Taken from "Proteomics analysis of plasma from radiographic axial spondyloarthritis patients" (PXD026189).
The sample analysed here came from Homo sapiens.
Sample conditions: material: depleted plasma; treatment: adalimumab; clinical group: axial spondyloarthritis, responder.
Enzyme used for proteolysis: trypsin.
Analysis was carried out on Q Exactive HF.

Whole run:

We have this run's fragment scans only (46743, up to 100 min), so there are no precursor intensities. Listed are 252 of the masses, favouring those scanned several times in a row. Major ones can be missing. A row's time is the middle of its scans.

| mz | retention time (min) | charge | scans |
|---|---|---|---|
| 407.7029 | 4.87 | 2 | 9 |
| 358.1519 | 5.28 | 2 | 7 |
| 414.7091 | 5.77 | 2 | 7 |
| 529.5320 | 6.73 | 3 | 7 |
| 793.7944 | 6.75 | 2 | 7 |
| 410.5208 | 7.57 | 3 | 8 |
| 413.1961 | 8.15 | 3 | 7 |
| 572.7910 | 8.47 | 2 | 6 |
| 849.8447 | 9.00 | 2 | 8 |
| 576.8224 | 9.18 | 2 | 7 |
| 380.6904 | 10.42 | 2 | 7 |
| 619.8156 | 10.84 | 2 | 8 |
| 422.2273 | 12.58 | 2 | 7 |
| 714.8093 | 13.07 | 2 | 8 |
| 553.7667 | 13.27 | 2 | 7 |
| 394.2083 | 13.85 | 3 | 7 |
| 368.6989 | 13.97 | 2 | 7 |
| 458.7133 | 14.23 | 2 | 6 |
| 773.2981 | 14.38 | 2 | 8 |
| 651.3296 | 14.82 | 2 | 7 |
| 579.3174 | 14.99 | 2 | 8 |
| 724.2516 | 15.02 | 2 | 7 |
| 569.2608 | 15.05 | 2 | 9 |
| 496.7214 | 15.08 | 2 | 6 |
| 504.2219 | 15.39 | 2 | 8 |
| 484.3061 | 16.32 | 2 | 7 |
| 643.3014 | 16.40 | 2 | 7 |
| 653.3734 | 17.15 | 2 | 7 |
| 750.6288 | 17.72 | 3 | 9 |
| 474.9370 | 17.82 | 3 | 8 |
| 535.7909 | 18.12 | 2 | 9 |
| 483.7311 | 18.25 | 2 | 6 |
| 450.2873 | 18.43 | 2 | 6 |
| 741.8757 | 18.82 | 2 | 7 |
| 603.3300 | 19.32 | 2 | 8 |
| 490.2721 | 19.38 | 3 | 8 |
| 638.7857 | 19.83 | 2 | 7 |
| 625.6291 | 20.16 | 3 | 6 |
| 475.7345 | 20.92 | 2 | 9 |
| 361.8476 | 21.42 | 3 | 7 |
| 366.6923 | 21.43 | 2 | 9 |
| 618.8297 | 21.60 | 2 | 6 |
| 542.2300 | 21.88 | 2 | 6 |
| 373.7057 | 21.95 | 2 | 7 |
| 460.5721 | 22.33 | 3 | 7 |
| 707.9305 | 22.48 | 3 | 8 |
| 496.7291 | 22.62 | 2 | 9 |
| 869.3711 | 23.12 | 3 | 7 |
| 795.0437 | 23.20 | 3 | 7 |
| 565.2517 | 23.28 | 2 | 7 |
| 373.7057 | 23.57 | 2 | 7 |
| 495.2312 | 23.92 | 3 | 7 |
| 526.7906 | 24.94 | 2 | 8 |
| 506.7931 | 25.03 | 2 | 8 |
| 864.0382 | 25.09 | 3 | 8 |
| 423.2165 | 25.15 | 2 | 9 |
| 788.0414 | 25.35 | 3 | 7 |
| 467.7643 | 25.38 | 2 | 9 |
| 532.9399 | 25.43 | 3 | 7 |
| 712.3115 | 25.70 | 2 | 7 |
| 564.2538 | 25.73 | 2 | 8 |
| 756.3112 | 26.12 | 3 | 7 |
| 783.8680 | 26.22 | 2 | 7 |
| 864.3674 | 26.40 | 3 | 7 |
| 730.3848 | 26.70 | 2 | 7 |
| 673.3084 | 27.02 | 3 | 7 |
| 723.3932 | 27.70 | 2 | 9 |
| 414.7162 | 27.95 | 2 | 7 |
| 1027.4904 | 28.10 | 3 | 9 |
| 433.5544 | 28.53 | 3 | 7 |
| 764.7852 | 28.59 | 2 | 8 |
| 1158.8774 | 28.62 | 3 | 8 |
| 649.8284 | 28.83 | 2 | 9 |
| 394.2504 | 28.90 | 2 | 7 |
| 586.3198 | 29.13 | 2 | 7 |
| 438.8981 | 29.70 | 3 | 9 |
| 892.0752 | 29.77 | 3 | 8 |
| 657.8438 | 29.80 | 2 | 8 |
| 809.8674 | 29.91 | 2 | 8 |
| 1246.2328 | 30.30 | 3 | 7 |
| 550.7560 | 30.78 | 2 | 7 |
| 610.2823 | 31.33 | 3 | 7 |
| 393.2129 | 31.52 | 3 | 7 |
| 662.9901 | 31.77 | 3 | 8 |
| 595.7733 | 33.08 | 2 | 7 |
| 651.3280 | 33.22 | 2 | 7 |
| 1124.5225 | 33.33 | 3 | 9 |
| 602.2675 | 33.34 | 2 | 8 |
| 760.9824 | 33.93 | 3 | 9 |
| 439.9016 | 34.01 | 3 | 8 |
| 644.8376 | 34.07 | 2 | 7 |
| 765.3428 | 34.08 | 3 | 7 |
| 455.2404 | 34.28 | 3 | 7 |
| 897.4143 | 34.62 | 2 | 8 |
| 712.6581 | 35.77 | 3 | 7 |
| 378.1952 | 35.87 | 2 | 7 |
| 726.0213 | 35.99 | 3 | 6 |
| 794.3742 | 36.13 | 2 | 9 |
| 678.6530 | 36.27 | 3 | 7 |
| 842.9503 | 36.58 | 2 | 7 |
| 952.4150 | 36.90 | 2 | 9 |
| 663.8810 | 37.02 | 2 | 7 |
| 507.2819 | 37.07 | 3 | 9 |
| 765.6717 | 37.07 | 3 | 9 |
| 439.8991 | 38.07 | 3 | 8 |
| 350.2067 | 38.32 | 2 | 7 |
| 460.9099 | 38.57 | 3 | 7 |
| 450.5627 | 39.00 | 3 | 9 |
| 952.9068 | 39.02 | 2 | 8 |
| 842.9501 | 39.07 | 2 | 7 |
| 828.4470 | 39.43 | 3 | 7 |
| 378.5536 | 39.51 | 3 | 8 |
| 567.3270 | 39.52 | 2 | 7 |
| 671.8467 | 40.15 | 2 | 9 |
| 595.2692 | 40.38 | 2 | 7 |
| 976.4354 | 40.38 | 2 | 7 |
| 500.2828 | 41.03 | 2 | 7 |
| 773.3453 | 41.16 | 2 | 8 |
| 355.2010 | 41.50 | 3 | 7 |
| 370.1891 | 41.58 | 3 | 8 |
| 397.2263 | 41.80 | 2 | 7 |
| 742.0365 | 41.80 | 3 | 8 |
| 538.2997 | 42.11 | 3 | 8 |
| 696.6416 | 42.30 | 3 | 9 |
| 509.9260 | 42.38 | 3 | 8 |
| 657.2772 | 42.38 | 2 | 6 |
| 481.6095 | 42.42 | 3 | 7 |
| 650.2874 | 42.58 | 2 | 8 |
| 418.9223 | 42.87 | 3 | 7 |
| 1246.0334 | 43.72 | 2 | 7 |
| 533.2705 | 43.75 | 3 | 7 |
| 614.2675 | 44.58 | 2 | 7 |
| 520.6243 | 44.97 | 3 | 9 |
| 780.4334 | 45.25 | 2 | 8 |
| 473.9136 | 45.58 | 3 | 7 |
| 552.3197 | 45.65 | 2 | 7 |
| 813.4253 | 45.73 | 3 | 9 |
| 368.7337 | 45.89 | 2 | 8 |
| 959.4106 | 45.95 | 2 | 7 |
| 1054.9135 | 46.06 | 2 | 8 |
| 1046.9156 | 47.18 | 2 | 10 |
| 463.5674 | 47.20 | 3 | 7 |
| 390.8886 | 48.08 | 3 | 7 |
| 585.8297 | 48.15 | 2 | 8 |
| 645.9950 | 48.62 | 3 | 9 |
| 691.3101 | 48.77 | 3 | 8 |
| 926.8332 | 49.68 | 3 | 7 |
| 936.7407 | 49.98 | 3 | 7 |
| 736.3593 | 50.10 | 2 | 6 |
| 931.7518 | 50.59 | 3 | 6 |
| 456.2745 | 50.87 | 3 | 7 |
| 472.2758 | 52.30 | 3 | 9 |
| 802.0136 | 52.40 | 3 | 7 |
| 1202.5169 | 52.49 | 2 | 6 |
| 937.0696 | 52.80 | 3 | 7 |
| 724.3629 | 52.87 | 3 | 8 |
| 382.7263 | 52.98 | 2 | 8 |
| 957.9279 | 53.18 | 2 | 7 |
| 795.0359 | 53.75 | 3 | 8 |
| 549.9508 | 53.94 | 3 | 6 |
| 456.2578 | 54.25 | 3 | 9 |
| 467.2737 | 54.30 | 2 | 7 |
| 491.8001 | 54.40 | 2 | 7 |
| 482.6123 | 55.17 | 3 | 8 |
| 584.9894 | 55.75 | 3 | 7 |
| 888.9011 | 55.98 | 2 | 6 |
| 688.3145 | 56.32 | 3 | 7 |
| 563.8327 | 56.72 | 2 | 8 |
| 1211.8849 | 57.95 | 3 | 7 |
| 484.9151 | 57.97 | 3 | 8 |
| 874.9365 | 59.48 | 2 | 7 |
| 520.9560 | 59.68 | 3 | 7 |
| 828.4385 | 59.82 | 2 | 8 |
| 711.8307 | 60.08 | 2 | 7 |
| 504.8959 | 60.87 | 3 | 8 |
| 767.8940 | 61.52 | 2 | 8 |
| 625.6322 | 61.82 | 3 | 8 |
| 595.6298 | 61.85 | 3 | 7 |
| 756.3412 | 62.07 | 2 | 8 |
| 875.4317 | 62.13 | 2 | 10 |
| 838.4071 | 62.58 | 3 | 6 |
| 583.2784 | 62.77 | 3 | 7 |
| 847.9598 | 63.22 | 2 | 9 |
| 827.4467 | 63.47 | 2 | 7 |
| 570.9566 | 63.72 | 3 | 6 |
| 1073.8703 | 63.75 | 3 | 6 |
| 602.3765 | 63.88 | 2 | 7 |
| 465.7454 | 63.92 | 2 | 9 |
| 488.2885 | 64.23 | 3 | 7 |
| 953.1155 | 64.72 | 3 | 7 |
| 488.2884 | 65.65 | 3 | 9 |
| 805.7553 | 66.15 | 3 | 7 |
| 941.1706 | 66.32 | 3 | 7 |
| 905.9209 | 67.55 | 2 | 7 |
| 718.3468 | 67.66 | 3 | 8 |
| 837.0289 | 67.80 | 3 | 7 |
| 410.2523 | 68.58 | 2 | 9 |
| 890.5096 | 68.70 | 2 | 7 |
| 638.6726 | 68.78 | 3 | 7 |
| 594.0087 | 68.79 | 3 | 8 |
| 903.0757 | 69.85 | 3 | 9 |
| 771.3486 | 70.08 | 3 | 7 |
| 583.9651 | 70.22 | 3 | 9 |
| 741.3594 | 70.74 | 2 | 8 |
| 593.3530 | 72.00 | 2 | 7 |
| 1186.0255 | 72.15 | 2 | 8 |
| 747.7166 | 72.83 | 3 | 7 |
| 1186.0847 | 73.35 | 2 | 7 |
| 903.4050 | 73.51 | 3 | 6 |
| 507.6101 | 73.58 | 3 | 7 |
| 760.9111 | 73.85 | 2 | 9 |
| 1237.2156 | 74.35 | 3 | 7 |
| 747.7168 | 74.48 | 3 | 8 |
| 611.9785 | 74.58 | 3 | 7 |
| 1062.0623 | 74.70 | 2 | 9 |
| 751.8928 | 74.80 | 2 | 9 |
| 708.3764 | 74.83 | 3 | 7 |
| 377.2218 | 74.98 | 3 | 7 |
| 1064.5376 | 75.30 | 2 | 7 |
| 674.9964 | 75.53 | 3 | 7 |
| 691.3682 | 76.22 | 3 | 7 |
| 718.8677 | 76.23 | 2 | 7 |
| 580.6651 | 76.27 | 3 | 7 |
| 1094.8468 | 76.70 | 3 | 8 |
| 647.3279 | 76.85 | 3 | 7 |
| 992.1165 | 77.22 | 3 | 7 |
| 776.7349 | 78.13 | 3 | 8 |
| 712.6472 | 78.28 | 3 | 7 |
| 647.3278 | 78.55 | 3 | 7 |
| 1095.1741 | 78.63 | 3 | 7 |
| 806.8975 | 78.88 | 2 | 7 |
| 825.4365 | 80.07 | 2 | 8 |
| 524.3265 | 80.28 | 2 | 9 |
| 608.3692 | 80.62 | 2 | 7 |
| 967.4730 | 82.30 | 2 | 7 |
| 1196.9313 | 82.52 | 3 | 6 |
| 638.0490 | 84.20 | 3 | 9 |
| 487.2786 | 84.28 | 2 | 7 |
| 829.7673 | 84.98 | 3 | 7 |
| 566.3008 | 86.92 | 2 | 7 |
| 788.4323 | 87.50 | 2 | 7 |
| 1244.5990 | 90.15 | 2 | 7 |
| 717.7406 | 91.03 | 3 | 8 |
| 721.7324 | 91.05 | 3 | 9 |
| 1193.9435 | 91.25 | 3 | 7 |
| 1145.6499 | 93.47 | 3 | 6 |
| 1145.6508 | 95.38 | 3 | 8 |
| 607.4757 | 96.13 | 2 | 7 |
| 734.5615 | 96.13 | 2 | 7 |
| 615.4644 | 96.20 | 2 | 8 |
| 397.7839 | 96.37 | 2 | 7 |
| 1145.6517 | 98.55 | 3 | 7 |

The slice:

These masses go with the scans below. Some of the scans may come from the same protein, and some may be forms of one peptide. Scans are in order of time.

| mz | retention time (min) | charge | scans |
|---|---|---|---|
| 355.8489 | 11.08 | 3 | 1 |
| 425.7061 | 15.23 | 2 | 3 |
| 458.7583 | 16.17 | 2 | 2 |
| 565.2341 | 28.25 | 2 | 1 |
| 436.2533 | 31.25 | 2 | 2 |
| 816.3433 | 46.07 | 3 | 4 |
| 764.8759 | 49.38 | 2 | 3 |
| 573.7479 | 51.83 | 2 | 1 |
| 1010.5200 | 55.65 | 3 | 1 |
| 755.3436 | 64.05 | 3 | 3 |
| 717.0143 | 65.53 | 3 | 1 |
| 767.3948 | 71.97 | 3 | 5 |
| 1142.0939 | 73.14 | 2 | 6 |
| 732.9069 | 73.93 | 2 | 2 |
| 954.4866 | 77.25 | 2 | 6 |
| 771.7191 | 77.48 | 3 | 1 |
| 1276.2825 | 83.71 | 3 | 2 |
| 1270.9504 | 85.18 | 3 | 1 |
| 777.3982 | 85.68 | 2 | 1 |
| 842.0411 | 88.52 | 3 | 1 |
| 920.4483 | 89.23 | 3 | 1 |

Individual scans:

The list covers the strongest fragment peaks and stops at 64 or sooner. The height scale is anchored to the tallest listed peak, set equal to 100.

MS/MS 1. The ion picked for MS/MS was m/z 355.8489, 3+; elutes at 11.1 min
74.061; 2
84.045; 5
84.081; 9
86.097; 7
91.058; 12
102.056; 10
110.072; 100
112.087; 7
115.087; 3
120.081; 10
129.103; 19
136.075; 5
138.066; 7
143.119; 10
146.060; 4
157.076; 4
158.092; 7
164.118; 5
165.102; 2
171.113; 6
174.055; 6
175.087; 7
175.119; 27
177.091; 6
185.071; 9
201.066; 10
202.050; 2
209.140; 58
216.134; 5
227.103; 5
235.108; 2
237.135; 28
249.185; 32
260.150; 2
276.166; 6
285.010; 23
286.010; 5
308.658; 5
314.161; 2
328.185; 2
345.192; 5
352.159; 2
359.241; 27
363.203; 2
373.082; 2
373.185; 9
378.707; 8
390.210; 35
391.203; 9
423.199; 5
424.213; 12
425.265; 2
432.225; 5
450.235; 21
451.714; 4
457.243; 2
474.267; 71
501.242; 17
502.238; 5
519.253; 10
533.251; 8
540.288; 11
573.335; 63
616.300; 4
Peptide candidates:
- SKFSPENTR [0.99]
Protein: Antithrombin-III (SERPINC1, P01008)
Assigned peaks: 175.12 = y1 | 276.17 = y2 | 390.21 = y3 | 519.25 = y4 | 616.30 = y5 | 308.66 = y5^2 | 216.13 = b2 | 363.20 = b3 | 450.24 = b4 | 158.09 = y1-NH3 | 373.19 = y3-NH3 | 501.24 = y4-H2O | 345.19 = b3-H2O | 432.23 = b4-H2O | 74.06 = immonium T | 84.05 = immonium E-H2O | 84.08 = immonium K-NH3 | 102.06 = immonium E | 112.09 = immonium R-NH3 | 120.08 = immonium F

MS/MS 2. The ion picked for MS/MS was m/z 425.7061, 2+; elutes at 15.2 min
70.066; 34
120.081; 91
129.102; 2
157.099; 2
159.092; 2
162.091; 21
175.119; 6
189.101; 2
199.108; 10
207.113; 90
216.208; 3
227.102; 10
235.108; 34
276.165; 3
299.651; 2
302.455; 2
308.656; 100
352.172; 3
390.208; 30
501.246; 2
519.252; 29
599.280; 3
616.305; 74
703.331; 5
Relative to scan 1, the neutral mass is about 215.13 Da lighter. Recurring here: that scan's y1, y2, y3, y4, y5 and y5^2. Shifted by that mass: that scan's b4 to 235.11 (b2 here).
Peptide candidates:
- FSPENTR [0.99]
Protein: Antithrombin-III (SERPINC1, P01008)
Assigned peaks: 175.12 = y1 | 276.17 = y2 | 390.21 = y3 | 519.25 = y4 | 616.31 = y5 | 308.66 = y5^2 | 703.33 = y6 | 352.17 = y6^2 | 235.11 = b2 | 501.25 = y4-H2O | 599.28 = y5-NH3 | 299.65 = y5-H2O^2 | 207.11 = a2 | 199.11 = internal PE-CO | 227.10 = internal PE | 70.07 = immonium P | 120.08 = immonium F

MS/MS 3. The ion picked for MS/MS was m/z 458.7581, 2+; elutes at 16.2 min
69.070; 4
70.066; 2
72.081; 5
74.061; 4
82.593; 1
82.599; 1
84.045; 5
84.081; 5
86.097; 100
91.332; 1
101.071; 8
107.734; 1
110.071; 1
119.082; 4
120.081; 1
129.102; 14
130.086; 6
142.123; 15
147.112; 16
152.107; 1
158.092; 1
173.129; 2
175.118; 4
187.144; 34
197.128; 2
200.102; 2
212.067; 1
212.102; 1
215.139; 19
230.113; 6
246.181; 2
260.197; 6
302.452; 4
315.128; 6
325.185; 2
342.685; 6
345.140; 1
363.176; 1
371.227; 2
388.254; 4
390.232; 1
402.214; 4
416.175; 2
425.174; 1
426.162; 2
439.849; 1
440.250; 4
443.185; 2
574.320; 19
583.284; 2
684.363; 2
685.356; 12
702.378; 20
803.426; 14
Peptide candidates:
- ITQDAQLK [0.99]
Protein: Corticosteroid-binding globulin (SERPINA6, P08185)
Assigned peaks: 147.11 = y1 | 260.20 = y2 | 388.25 = y3 | 574.32 = y5 | 702.38 = y6 | 803.43 = y7 | 402.21 = y7^2 | 215.14 = b2 | 129.10 = y1-H2O | 130.09 = y1-NH3 | 371.23 = y3-NH3 | 684.36 = y6-H2O | 685.36 = y6-NH3 | 342.69 = y6-H2O^2 | 197.13 = b2-H2O | 325.19 = b3-H2O | 187.14 = a2 | 200.10 = internal AQ | 212.10 = internal TQ-H2O | 230.11 = internal TQ | 315.13 = internal QDA | 345.14 = internal TQD | 416.18 = internal TQDA | 443.19 = internal QDAQ | 74.06 = immonium T | 84.05 = immonium Q-NH3 | 84.08 = immonium K-NH3 | 86.10 = immonium L/I | 101.07 = immonium Q

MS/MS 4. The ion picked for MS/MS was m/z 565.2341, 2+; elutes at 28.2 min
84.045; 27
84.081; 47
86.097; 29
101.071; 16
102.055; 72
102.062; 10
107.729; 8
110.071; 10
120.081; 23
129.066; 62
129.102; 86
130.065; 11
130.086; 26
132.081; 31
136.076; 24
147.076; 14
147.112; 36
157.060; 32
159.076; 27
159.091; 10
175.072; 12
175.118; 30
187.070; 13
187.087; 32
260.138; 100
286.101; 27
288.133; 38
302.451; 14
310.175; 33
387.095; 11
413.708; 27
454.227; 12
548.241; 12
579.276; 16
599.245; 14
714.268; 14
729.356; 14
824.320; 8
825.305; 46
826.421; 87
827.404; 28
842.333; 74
Peptide candidates:
- TWQDC[Carbamidomethyl]EYK [0.99]
Protein: Kininogen-1 (KNG1, P01042)
Assigned peaks: 147.11 = y1 | 310.18 = y2 | 599.25 = y4 | 714.27 = y5 | 842.33 = y6 | 288.13 = b2 | 129.10 = y1-H2O | 130.09 = y1-NH3 | 824.32 = y6-H2O | 825.31 = y6-NH3 | 260.14 = a2 | 84.05 = immonium E-H2O | 84.08 = immonium K-NH3 | 101.07 = immonium Q | 102.06 = immonium E | 136.08 = immonium Y | 159.09 = immonium W

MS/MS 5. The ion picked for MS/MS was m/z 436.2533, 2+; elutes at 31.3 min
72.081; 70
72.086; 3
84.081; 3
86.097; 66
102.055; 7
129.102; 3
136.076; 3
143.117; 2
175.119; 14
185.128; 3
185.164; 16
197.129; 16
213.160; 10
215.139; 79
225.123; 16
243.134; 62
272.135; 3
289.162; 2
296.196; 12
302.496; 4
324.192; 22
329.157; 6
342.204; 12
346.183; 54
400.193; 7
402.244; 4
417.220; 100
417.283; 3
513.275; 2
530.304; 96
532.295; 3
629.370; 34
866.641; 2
Peptide candidates:
- ELVLAGNR [0.99]
Protein: Insulin-like growth factor-binding protein complex acid labile subunit (IGFALS, P35858)
Assigned peaks: 175.12 = y1 | 289.16 = y2 | 346.18 = y3 | 417.22 = y4 | 530.30 = y5 | 629.37 = y6 | 243.13 = b2 | 342.20 = b3 | 272.14 = y2-NH3 | 329.16 = y3-NH3 | 400.19 = y4-NH3 | 513.28 = y5-NH3 | 225.12 = b2-H2O | 324.19 = b3-H2O | 102.06 = a1 | 215.14 = a2 | 185.13 = internal LA | 185.16 = internal LV-CO | 213.16 = internal LV | 72.08 = immonium V | 86.10 = immonium L/I

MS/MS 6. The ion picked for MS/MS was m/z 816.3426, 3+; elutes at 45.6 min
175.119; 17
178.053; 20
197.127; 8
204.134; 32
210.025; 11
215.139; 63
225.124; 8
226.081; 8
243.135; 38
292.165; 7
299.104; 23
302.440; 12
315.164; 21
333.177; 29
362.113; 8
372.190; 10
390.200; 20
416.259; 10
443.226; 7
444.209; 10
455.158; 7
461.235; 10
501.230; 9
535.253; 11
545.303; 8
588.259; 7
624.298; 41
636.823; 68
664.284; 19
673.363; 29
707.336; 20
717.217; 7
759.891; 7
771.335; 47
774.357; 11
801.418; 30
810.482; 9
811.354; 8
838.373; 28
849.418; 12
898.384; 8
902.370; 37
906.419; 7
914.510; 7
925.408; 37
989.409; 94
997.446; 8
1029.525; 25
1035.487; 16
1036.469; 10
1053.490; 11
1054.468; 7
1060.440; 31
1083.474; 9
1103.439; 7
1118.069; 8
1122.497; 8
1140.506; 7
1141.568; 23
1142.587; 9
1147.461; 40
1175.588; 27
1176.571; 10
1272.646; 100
Peptide candidates:
- ELFYKADGESC[Carbamidomethyl]SASMM[Oxidation]YQEGK [0.95]
Protein: Antithrombin-III (SERPINC1, P01008)
Assigned peaks: 204.13 = y2 | 333.18 = y3 | 461.24 = y4 | 624.30 = y5 | 771.34 = y6 | 902.37 = y7 | 989.41 = y8 | 1060.44 = y9 | 1147.46 = y10 | 243.14 = b2 | 390.20 = b3 | 1053.49 = b9 | 1140.51 = b10 | 315.16 = y3-H2O | 443.23 = y4-H2O | 444.21 = y4-NH3 | 707.34 = y6-CH4SO | 838.37 = y7-CH4SO | 925.41 = y8-CH4SO | 1083.47 = y10-CH4SO | 225.12 = b2-H2O | 372.19 = b3-H2O | 535.25 = b4-H2O | 849.42 = b7-H2O | 906.42 = b8-H2O | 1035.49 = b9-H2O | 1036.47 = b9-NH3 | 1122.50 = b10-H2O | 215.14 = a2 | 292.17 = internal YK

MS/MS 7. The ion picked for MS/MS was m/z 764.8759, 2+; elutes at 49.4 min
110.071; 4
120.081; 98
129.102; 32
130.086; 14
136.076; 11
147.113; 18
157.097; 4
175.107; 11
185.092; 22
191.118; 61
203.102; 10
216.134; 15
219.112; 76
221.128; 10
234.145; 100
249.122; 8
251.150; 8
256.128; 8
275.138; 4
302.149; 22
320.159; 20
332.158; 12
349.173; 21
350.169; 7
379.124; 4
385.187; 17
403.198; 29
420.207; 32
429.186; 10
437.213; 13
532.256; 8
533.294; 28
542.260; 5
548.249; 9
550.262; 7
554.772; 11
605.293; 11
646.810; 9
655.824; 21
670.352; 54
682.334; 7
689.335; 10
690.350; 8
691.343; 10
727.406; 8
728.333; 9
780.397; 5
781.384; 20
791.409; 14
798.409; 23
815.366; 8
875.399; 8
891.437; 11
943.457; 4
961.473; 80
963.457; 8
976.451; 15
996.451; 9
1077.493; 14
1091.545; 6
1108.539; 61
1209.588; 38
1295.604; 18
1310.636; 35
Peptide candidates:
- FATTFYQHLADSK [0.99]
Protein: Antithrombin-III (SERPINC1, P01008)
Assigned peaks: 147.11 = y1 | 234.15 = y2 | 349.17 = y3 | 420.21 = y4 | 533.29 = y5 | 670.35 = y6 | 798.41 = y7 | 961.47 = y8 | 1108.54 = y9 | 554.77 = y9^2 | 1209.59 = y10 | 605.29 = y10^2 | 1310.64 = y11 | 655.82 = y11^2 | 691.34 = y12^2 | 219.11 = b2 | 320.16 = b3 | 996.45 = b8 | 1295.60 = b11 | 129.10 = y1-H2O | 130.09 = y1-NH3 | 216.13 = y2-H2O | 780.40 = y7-H2O | 781.38 = y7-NH3 | 943.46 = y8-H2O | 646.81 = y11-H2O^2 | 682.33 = y12-H2O^2 | 302.15 = b3-H2O | 403.20 = b4-H2O | 550.26 = b5-H2O | 191.12 = a2 | 175.11 = internal TT-CO | 185.09 = internal TT-H2O | 203.10 = internal TT | 221.13 = internal TF-CO | 249.12 = internal TF | 251.15 = internal HL | 332.16 = internal TTF-H2O | 350.17 = internal TTF | 429.19 = internal YQH | 437.21 = internal HLAD | 110.07 = immonium H | 120.08 = immonium F | 136.08 = immonium Y

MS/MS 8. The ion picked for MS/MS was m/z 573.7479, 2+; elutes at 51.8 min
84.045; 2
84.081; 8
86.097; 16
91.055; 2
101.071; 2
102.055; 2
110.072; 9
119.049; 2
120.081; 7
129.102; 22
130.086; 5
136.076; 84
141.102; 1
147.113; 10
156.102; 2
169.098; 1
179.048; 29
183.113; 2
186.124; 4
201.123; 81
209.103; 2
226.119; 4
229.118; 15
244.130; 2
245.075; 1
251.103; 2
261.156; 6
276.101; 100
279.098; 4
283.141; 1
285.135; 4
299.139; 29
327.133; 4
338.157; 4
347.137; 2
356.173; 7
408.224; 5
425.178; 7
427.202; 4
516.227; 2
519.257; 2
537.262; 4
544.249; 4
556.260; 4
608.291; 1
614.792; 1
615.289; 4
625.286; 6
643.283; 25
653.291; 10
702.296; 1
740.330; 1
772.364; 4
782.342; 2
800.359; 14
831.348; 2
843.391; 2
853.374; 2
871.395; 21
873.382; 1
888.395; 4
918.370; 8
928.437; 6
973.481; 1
Peptide candidates:
- DLSEAHFAPC[Carbamidomethyl] [0.99]
Protein: Insulin-like growth factor-binding protein complex acid labile subunit (IGFALS, P35858)
Assigned peaks: 179.05 = y1 | 276.10 = y2 | 347.14 = y3 | 702.30 = y6 | 831.35 = y7 | 918.37 = y8 | 229.12 = b2 | 516.23 = b5 | 653.29 = b6 | 800.36 = b7 | 871.40 = b8 | 782.34 = b7-H2O | 853.37 = b8-H2O | 427.20 = b8-H2O^2 | 201.12 = a2 | 772.36 = a7 | 141.10 = internal AP-CO | 169.10 = internal AP | 209.10 = internal AH | 285.14 = internal HF | 356.17 = internal AHF | 425.18 = internal SEAH | 84.05 = immonium E-H2O | 86.10 = immonium L/I | 102.06 = immonium E | 110.07 = immonium H | 120.08 = immonium F

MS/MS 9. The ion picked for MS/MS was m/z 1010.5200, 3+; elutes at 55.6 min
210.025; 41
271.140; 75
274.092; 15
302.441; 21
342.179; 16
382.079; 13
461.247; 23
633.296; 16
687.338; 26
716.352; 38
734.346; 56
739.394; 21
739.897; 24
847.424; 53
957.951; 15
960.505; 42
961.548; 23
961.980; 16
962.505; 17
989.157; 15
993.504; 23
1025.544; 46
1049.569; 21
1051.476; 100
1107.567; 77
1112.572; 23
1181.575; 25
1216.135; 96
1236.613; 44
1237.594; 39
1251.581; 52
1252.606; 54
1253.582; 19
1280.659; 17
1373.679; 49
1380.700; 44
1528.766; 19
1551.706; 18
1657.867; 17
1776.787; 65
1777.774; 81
Peptide candidates:
- NGVAQEPVHLDSPAIKHQ[Deamidated]FLLTGDTQGR [0.99]
Protein: Alpha-1B-glycoprotein (A1BG, P04217)
Assigned peaks: 461.25 = y4 | 633.30 = y6 | 734.35 = y7 | 847.42 = y8 | 960.51 = y9 | 1107.57 = y10 | 1236.61 = y11 | 1373.68 = y12 | 687.34 = y12^2 | 1049.57 = y19^2 | 1216.14 = y22^2 | 1280.66 = y23^2 | 271.14 = b3 | 342.18 = b4 | 1528.77 = b15 | 961.98 = b18^2

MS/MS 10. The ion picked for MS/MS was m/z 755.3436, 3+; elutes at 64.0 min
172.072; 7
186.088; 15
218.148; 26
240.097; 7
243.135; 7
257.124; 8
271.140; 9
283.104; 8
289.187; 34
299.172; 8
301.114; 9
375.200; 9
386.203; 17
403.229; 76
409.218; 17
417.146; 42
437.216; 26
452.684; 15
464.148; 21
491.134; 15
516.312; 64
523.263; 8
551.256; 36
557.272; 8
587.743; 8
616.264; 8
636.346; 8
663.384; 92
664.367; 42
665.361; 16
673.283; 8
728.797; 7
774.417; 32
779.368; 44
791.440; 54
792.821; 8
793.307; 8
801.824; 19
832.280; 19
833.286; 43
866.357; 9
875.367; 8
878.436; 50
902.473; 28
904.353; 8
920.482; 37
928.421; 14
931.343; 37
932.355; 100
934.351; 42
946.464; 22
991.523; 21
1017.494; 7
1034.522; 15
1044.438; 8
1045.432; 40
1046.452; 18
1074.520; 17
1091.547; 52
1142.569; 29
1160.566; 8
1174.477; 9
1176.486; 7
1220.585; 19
Peptide candidates:
- LGEHNIDVLEGNEQFINAAK + an iron(III) ion in place of three protons (+52.911 Da) (site open) [0.90]
Protein: Trypsin (P00761, Sus scrofa), a common contaminant
Assigned peaks: 218.15 = y2 | 289.19 = y3 | 403.23 = y4 | 516.31 = y5 | 663.38 = y6 | 791.44 = y7 | 920.48 = y8 | 1034.52 = y9 | 1091.55 = y10 | 1220.59 = y11 | 437.22 = b4 | 551.26 = b5 | 832.28 = b7 | 931.34 = b8 | 1044.44 = b9 | 386.20 = y4-NH3 | 774.42 = y7-NH3 | 902.47 = y8-H2O | 1017.49 = y9-NH3 | 1074.52 = y10-NH3 | 792.82 = b14-NH3^2 | 866.36 = b15-NH3^2 | 409.22 = a4 | 523.26 = a5 | 172.07 = internal GN | 186.09 = internal NA | 243.14 = internal LE | 257.12 = internal NAA | 283.10 = internal EGN-H2O | 299.17 = internal INA | 301.11 = internal EGN | 375.20 = internal FIN

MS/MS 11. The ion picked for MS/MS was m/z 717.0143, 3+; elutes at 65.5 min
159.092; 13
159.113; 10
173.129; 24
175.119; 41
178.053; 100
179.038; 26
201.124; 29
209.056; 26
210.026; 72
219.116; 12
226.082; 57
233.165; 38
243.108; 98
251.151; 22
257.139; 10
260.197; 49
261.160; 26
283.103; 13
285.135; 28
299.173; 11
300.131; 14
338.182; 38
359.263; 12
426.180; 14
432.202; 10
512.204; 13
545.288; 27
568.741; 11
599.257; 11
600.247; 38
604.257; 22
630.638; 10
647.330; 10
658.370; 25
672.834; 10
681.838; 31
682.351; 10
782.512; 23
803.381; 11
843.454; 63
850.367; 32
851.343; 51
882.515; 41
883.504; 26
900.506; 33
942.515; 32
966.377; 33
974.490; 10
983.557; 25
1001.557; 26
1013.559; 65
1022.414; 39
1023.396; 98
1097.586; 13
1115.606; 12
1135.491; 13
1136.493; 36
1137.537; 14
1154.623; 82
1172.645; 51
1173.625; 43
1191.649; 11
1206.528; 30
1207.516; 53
Peptide candidates: unidentified

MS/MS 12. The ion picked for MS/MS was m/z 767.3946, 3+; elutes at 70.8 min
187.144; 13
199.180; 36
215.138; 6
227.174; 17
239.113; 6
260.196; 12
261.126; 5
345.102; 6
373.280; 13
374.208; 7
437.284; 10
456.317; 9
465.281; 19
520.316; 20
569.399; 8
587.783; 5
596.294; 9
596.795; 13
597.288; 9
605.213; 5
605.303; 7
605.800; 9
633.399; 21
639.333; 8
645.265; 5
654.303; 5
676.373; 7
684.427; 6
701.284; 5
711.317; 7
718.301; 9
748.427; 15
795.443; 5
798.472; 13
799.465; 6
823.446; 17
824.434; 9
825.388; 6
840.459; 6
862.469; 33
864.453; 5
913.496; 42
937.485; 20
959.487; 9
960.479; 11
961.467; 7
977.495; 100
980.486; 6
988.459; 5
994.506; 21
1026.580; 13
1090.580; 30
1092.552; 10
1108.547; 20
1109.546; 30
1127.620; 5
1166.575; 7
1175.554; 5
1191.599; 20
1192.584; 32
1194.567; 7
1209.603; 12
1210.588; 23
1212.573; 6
Peptide candidates:
- IITHPNFNGNTLDNDIM[Oxidation]LIK picked at isotope +1 [0.85]
Protein: Trypsin (P00761, Sus scrofa), a common contaminant
Assigned peaks: 260.20 = y2 | 373.28 = y3 | 187.14 = y3^2 | 520.32 = y4 | 633.40 = y5 | 748.43 = y6 | 862.47 = y7 | 977.50 = y8 | 1090.58 = y9 | 227.17 = b2 | 465.28 = b4 | 676.37 = b6 | 823.45 = b7 | 937.49 = b8 | 994.51 = b9 | 1108.55 = b10 | 1209.60 = b11 | 605.30 = b11^2 | 456.32 = y4-CH4SO | 569.40 = y5-CH4SO | 684.43 = y6-CH4SO | 798.47 = y7-CH4SO | 913.50 = y8-CH4SO | 959.49 = y8-H2O | 1026.58 = y9-CH4SO | 1191.60 = b11-H2O | 1192.58 = b11-NH3 | 596.29 = b11-H2O^2 | 596.80 = b11-NH3^2 | 825.39 = b15-NH3^2 | 199.18 = a2 | 437.28 = a4 | 215.14 = internal IT | 239.11 = internal TH | 261.13 = internal IM[Oxidation] | 345.10 = internal DND | 374.21 = internal IM[Oxidation]L | 605.80 = b11^2 iso1 | 1109.55 = b10 iso1

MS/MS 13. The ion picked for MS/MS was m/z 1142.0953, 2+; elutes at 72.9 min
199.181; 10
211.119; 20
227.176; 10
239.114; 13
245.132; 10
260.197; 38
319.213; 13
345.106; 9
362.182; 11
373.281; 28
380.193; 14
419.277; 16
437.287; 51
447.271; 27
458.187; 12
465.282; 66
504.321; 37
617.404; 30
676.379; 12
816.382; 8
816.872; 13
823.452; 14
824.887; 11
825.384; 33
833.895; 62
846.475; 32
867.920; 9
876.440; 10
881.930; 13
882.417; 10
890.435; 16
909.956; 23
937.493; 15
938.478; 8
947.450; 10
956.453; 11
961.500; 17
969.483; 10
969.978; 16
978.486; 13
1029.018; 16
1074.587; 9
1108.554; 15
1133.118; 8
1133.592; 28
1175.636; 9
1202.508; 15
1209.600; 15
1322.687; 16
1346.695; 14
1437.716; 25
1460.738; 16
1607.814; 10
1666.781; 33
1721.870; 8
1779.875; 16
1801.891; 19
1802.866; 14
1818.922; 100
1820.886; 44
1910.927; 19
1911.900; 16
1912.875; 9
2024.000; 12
Peptide candidates:
- IITHPNFNGNTLDNDIMLIK [0.99]
Protein: Trypsin (P00761, Sus scrofa), a common contaminant
Assigned peaks: 260.20 = y2 | 373.28 = y3 | 504.32 = y4 | 617.40 = y5 | 846.48 = y7 | 961.50 = y8 | 1074.59 = y9 | 1175.64 = y10 | 1346.70 = y12 | 1460.74 = y13 | 1607.81 = y14 | 1721.87 = y15 | 1818.92 = y16 | 909.96 = y16^2 | 978.49 = y17^2 | 1029.02 = y18^2 | 227.18 = b2 | 465.28 = b4 | 676.38 = b6 | 823.45 = b7 | 937.49 = b8 | 1108.55 = b10 | 1209.60 = b11 | 1322.69 = b12 | 1437.72 = b13 | 1666.78 = b15 | 833.90 = b15^2 | 1779.88 = b16 | 890.44 = b16^2 | 1910.93 = b17 | 2024.00 = b18 | 1801.89 = y16-NH3 | 969.48 = y17-H2O^2 | 969.98 = y17-NH3^2 | 447.27 = b4-H2O | 824.89 = b15-H2O^2 | 825.38 = b15-NH3^2 | 881.93 = b16-NH3^2 | 947.45 = b17-NH3^2 | 199.18 = a2 | 437.29 = a4 | 1133.59 = prec-NH3^2 | 211.12 = internal TH-CO | 239.11 = internal TH | 245.13 = internal IM | 345.11 = internal DND | 458.19 = internal LDND

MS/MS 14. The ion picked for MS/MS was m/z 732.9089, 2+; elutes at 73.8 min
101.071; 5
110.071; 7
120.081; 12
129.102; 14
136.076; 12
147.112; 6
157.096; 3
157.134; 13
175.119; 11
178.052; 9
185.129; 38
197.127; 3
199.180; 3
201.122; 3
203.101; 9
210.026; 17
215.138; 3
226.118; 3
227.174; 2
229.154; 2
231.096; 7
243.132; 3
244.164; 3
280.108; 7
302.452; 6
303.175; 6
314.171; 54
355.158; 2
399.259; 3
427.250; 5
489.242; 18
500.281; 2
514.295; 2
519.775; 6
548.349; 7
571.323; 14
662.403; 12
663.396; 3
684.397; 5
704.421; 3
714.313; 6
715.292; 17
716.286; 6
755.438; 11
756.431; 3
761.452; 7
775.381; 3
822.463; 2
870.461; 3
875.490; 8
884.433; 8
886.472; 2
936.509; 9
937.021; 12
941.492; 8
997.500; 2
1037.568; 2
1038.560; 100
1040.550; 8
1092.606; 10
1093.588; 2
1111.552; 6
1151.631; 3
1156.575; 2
Peptide candidates:
- LAELPADALGPLQ[Deamidated]R [0.65]
Protein: Insulin-like growth factor-binding protein complex acid labile subunit (IGFALS, P35858), if the peptide is right
Assigned peaks: 175.12 = y1 | 514.30 = y4 | 571.32 = y5 | 684.40 = y6 | 755.44 = y7 | 870.46 = y8 | 941.49 = y9 | 1038.56 = y10 | 519.78 = y10^2 | 1151.63 = y11 | 185.13 = b2 | 314.17 = b3 | 427.25 = b4 | 157.13 = a2 | 399.26 = a4 | 215.14 = internal EL-CO | 243.13 = internal EL | 355.16 = internal PADA

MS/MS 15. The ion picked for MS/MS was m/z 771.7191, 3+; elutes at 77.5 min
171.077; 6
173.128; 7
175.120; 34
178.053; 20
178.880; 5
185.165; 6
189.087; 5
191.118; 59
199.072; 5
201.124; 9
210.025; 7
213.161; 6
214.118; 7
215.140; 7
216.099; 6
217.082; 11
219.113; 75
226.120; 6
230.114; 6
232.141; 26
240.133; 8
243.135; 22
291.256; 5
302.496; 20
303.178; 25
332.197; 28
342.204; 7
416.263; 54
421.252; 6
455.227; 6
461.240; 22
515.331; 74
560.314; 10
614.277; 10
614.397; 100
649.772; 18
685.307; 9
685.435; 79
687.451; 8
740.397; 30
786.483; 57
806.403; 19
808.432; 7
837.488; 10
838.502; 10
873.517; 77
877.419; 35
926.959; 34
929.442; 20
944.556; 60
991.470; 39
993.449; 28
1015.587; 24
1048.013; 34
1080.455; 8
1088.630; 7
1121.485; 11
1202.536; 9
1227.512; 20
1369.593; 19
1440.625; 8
Peptide candidates:
- AFLEVNEEGSEAAASTAVVIAGR with a sodium ion in place of a proton (+21.982 Da) (unlocalised) [0.90]
Protein: Antithrombin-III (SERPINC1, P01008)
Assigned peaks: 175.12 = y1 | 232.14 = y2 | 303.18 = y3 | 416.26 = y4 | 515.33 = y5 | 614.40 = y6 | 685.44 = y7 | 786.48 = y8 | 873.52 = y9 | 944.56 = y10 | 1015.59 = y11 | 877.42 = y18^2 | 926.96 = y19^2 | 991.47 = y20^2 | 1048.01 = y21^2 | 219.11 = b2 | 332.20 = b3 | 461.24 = b4 | 560.31 = b5 | 1227.51 = b11 | 1369.59 = b13 | 1440.63 = b14 | 1080.46 = b10-H2O | 191.12 = a2 | 171.08 = internal ST-H2O | 185.17 = internal VI-CO | 189.09 = internal ST | 199.07 = internal SE-H2O | 213.16 = internal VI | 214.12 = internal VN | 215.14 = internal LE-CO | 217.08 = internal SE | 230.11 = internal AAS | 243.14 = internal LE | 342.20 = internal LEV

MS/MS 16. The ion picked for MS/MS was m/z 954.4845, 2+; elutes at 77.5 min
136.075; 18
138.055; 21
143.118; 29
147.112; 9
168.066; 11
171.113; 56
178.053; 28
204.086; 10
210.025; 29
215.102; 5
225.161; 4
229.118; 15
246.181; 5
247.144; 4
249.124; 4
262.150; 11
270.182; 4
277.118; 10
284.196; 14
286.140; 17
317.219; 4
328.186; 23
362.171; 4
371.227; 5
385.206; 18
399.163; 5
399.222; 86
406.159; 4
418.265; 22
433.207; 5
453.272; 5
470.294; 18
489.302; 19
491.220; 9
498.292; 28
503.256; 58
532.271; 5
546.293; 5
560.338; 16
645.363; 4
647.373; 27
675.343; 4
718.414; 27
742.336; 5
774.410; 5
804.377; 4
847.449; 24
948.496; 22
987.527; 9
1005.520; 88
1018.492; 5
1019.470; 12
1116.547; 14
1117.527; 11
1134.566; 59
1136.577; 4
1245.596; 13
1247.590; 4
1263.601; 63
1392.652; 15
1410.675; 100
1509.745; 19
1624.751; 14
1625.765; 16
Peptide candidates:
- AVLDVFEEGTEASAATAVK [0.99]
Protein: Alpha-1-antichymotrypsin (SERPINA3, P01011)
Assigned peaks: 147.11 = y1 | 246.18 = y2 | 317.22 = y3 | 418.27 = y4 | 489.30 = y5 | 560.34 = y6 | 647.37 = y7 | 718.41 = y8 | 847.45 = y9 | 948.50 = y10 | 1005.52 = y11 | 503.26 = y11^2 | 1134.57 = y12 | 1263.60 = y13 | 1410.68 = y14 | 1509.75 = y15 | 1624.75 = y16 | 171.11 = b2 | 284.20 = b3 | 399.22 = b4 | 498.29 = b5 | 645.36 = b6 | 774.41 = b7 | 1116.55 = y12-H2O | 1117.53 = y12-NH3 | 1245.60 = y13-H2O | 1392.65 = y14-H2O | 804.38 = y16-NH3^2 | 143.12 = a2 | 371.23 = a4 | 470.29 = a5 | 215.10 = internal DV | 229.12 = internal LD | 247.14 = internal VF | 249.12 = internal FE-CO | 277.12 = internal FE | 328.19 = internal VLD | 362.17 = internal DVF | 406.16 = internal FEE | 1625.77 = y16 iso1

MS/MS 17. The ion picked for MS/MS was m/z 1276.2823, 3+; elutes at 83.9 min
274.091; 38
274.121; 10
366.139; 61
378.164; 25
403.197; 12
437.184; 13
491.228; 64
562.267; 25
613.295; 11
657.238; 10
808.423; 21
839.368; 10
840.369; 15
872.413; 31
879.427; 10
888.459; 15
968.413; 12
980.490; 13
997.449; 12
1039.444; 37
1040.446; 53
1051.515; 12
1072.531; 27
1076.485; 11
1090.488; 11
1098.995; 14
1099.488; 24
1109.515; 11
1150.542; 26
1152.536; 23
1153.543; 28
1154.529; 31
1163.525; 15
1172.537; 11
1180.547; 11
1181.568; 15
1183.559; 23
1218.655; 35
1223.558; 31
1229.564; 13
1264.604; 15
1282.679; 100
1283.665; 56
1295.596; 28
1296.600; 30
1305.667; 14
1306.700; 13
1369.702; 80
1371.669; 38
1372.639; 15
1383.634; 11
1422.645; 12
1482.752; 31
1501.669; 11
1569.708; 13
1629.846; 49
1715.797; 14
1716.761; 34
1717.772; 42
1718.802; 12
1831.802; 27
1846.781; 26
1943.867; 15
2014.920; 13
Peptide candidates:
- FATTFYQ[Deamidated]HLADSKNDNDNIFLSPLSISTAFAM[Oxidation]TK picked at isotope +1 [0.55]
- FATTFYQ[Deamidated]HLADSKNDN[Deamidated]DNIFLSPLSISTAFAM[Oxidation]TK [0.15]
- FATTFYQ[Deamidated]HLADSKN[Deamidated]DNDNIFLSPLSISTAFAM[Oxidation]TK [0.15]
Protein: Antithrombin-III (SERPINC1, P01008)
Assigned peaks for the first candidate: 613.30 = y5 | 872.41 = y8 | 1072.53 = y10 | 1282.68 = y12 | 1369.70 = y13 | 1629.85 = y15 | 997.45 = b8 | 1181.57 = b10 | 1296.60 = b11 | 1383.63 = b12 | 1099.00 = b19^2 | 1172.54 = b20^2 | 378.16 = y3-NH3 | 808.42 = y8-CH4SO | 403.20 = b4-H2O | 1090.49 = b19-NH3^2 | 1163.53 = b20-H2O^2 | 437.18 = internal AFAM[Oxidation] | 1099.49 = b19^2 iso1

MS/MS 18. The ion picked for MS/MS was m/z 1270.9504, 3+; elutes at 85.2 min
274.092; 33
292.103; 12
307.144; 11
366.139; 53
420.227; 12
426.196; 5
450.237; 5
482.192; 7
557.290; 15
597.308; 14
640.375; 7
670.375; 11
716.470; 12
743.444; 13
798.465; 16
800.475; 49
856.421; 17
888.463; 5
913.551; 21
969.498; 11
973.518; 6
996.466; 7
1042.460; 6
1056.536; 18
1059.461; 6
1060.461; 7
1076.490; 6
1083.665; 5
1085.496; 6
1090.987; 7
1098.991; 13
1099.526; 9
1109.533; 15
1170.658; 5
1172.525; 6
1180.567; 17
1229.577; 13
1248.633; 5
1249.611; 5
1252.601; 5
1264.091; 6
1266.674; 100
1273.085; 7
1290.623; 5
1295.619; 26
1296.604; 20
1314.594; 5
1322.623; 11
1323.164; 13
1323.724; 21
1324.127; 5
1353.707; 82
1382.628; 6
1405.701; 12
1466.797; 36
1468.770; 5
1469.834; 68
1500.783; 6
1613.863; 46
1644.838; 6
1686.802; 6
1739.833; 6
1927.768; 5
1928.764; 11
Peptide candidates:
- FATTFYQHLADSKNDN[Deamidated]DNIFLSPLSISTAFAMTK picked at isotope +1 [0.70]
- FATTFYQHLADSKNDNDN[Deamidated]IFLSPLSISTAFAMTK picked at isotope +1 [0.20]
Protein: Antithrombin-III (SERPINC1, P01008)
Assigned peaks for the first candidate: 450.24 = y4 | 597.31 = y5 | 856.42 = y8 | 969.50 = y9 | 1056.54 = y10 | 1266.67 = y12 | 1353.71 = y13 | 1466.80 = y14 | 1613.86 = y15 | 996.47 = b8 | 1109.53 = b9 | 1180.57 = b10 | 1295.62 = b11 | 1382.63 = b12 | 1739.83 = b15 | 1042.46 = b18^2 | 1098.99 = b19^2 | 1172.53 = b20^2 | 1249.61 = y23-NH3^2 | 1686.80 = y30-NH3^2 | 1264.09 = b22-NH3^2

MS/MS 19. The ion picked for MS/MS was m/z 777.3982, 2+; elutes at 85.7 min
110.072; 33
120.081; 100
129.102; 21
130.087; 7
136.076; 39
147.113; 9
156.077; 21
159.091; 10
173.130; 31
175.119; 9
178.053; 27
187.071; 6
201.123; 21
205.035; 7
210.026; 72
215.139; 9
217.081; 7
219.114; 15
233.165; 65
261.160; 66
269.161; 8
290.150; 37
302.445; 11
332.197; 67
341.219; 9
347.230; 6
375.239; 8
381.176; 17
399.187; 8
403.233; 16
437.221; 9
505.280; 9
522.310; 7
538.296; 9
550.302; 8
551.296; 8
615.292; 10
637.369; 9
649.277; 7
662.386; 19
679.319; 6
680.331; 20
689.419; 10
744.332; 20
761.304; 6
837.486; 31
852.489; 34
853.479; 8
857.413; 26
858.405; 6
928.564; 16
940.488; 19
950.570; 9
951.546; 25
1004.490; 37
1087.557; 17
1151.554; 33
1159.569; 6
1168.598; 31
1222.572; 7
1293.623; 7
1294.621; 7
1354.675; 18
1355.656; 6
Peptide candidates:
- LFAAFFLEM[Oxidation]AQLH [0.99]
Protein: Beta-Ala-His dipeptidase (CNDP1, Q96KN2)
Assigned peaks: 156.08 = y1 | 269.16 = y2 | 615.29 = y5 | 744.33 = y6 | 857.41 = y7 | 1004.49 = y8 | 1151.55 = y9 | 1293.62 = y11 | 261.16 = b2 | 332.20 = b3 | 403.23 = b4 | 550.30 = b5 | 551.30 = y5-CH4SO | 680.33 = y6-CH4SO | 940.49 = y8-CH4SO | 1087.56 = y9-CH4SO | 233.17 = a2 | 375.24 = a4 | 522.31 = a5 | 219.11 = internal FA | 290.15 = internal FAA | 437.22 = internal FAAF | 110.07 = immonium H | 120.08 = immonium F | 1294.62 = y11 iso1
Further peaks fit a co-eluting peptide: VTGEGC[Carbamidomethyl]VYLQTSLK, 2+, precursor 777.90. Ions: 147.11 = y1 | 201.12 = b2 | 347.23 = y3 | 689.42 = y6 | 951.55 = y8 | 1168.60 = y10 | 1354.68 = y12

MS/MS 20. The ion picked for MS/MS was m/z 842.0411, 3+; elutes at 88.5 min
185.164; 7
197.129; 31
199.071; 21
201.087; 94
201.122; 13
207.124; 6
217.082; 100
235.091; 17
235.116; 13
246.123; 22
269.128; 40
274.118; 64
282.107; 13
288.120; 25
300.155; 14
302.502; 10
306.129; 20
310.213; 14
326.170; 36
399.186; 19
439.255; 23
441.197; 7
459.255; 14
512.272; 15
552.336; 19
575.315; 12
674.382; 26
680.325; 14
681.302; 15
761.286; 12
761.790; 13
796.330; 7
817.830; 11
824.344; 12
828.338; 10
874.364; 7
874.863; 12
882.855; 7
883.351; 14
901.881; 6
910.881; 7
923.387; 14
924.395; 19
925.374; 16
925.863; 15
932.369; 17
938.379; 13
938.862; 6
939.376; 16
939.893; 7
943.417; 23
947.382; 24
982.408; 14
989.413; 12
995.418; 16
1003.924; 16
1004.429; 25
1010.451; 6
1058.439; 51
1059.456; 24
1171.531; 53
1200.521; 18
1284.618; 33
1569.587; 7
Peptide candidates:
- SWVPHTFESELSDPVELLVAES plus an iron(III) ion in place of three protons (+52.911 Da), site not determined [0.40]
Protein: Alpha-1B-glycoprotein (A1BG, P04217), if the peptide is right
Assigned peaks: 235.09 = y2 | 306.13 = y3 | 274.12 = b2 | 1200.52 = b10 | 882.86 = b15^2 | 947.38 = b16^2 | 1003.92 = b17^2 | 217.08 = y2-H2O | 288.12 = y3-H2O | 938.38 = b16-H2O^2 | 246.12 = a2 | 300.16 = internal VAE | 326.17 = internal PVE | 439.26 = internal PVEL | 552.34 = internal PVELL | 883.35 = b15^2 iso1 | 1004.43 = b17^2 iso1

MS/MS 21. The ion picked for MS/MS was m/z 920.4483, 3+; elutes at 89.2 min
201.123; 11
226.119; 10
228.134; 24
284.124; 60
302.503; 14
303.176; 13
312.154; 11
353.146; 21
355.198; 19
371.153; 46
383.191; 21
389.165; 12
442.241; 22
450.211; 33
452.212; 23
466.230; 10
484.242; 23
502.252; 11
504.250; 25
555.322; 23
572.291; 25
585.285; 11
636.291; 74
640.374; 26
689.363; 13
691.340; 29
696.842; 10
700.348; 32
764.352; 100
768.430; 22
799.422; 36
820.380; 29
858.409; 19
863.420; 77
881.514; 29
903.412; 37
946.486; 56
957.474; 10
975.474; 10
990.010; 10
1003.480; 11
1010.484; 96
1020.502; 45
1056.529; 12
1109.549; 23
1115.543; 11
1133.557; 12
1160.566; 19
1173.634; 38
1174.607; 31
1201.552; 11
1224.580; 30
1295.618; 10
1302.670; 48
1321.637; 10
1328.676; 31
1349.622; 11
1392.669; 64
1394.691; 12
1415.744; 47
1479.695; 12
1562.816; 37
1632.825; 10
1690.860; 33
Peptide candidates:
- ESATITC[Carbamidomethyl]LVTGFSPADVFVQWM[Oxidation]QR [0.99]
Protein: Immunoglobulin heavy constant mu (IGHM, P01871) (or a close relative)
Assigned peaks: 303.18 = y2 | 450.21 = y3 | 636.29 = y4 | 764.35 = y5 | 863.42 = y6 | 1010.48 = y7 | 1109.55 = y8 | 1224.58 = y9 | 1295.62 = y10 | 1392.67 = y11 | 696.84 = y11^2 | 1479.70 = y12 | 389.17 = b4 | 502.25 = b5 | 975.47 = b9 | 1133.56 = b11 | 572.29 = y4-CH4SO | 700.35 = y5-CH4SO | 799.42 = y6-CH4SO | 946.49 = y7-CH4SO | 1328.68 = y11-CH4SO | 371.15 = b4-H2O | 484.24 = b5-H2O | 585.29 = b6-H2O | 858.41 = b8-H2O | 957.47 = b9-H2O | 1115.54 = b11-H2O | 1349.62 = b13-H2O | 201.12 = internal VT | 228.13 = internal VQ | 284.12 = internal PAD | 383.19 = internal PADV

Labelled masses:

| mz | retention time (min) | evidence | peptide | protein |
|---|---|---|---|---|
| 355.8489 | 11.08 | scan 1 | SKFSPENTR | SERPINC1 |
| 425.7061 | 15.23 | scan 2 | FSPENTR | SERPINC1 |
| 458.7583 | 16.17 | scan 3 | ITQDAQLK | SERPINA6 |
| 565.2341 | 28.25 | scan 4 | TWQDC[Carbamidomethyl]EYK | KNG1 |
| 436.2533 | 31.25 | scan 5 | ELVLAGNR | IGFALS |
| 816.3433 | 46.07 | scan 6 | ELFYKADGESC[Carbamidomethyl]SASMM[Oxidation]YQEGK | SERPINC1 |
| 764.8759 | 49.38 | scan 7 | FATTFYQHLADSK | SERPINC1 |
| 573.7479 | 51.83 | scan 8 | DLSEAHFAPC[Carbamidomethyl] | IGFALS |
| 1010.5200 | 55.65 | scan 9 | NGVAQEPVHLDSPAIKHQ[Deamidated]FLLTGDTQGR | A1BG |
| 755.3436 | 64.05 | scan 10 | LGEHNIDVLEGNEQFINAAK + an iron(III) ion in place of three protons (+52.911 Da) (site open) | Trypsin (P00761) of Sus scrofa, a contaminant |
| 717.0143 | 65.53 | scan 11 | unknown | - |
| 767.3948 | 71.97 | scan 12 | IITHPNFNGNTLDNDIM[Oxidation]LIK picked at isotope +1 | Trypsin (P00761) of Sus scrofa, a contaminant |
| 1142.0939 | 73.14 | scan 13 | IITHPNFNGNTLDNDIMLIK | Trypsin (P00761) of Sus scrofa, a contaminant |
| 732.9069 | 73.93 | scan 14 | LAELPADALGPLQ[Deamidated]R (uncertain) | IGFALS, if the peptide is right |
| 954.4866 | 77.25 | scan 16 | AVLDVFEEGTEASAATAVK | SERPINA3 |
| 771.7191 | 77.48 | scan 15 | AFLEVNEEGSEAAASTAVVIAGR, carrying a sodium ion in place of a proton (+21.982 Da) at an undetermined site | SERPINC1 |
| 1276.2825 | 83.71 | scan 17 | FATTFYQ[Deamidated]HLADSKNDNDNIFLSPLSISTAFAM[Oxidation]TK picked at isotope +1 (modification uncertain) | SERPINC1 |
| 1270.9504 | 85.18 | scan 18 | FATTFYQHLADSKNDN[Deamidated]DNIFLSPLSISTAFAMTK picked at isotope +1 (uncertain) | SERPINC1 |
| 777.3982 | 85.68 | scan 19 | LFAAFFLEM[Oxidation]AQLH | CNDP1 |
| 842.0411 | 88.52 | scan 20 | SWVPHTFESELSDPVELLVAES with an iron(III) ion in place of three protons (+52.911 Da) (unlocalised) (only a guess) | A1BG, if the peptide is right |
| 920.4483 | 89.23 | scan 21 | ESATITC[Carbamidomethyl]LVTGFSPADVFVQWM[Oxidation]QR | IGHM (or a close relative) |

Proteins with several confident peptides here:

- Scans 1, 2, 6, 7, 15, 17 and 18: 6 peptides of Antithrombin-III (SERPINC1, P01008). These scans cover residues 90-123, 259-267, 269-289 and 403-425 of its 464 residues.
- Scans 5 and 8: 2 peptides of Insulin-like growth factor-binding protein complex acid labile subunit (IGFALS, P35858). These scans cover residues 198-205 and 596-605 of its 605 residues. Scan 14 may belong here too.
- Scans 10, 12 and 13: 2 peptides of Trypsin (P00761, Sus scrofa), a common contaminant. These scans cover residues 58-97 of its 231 residues.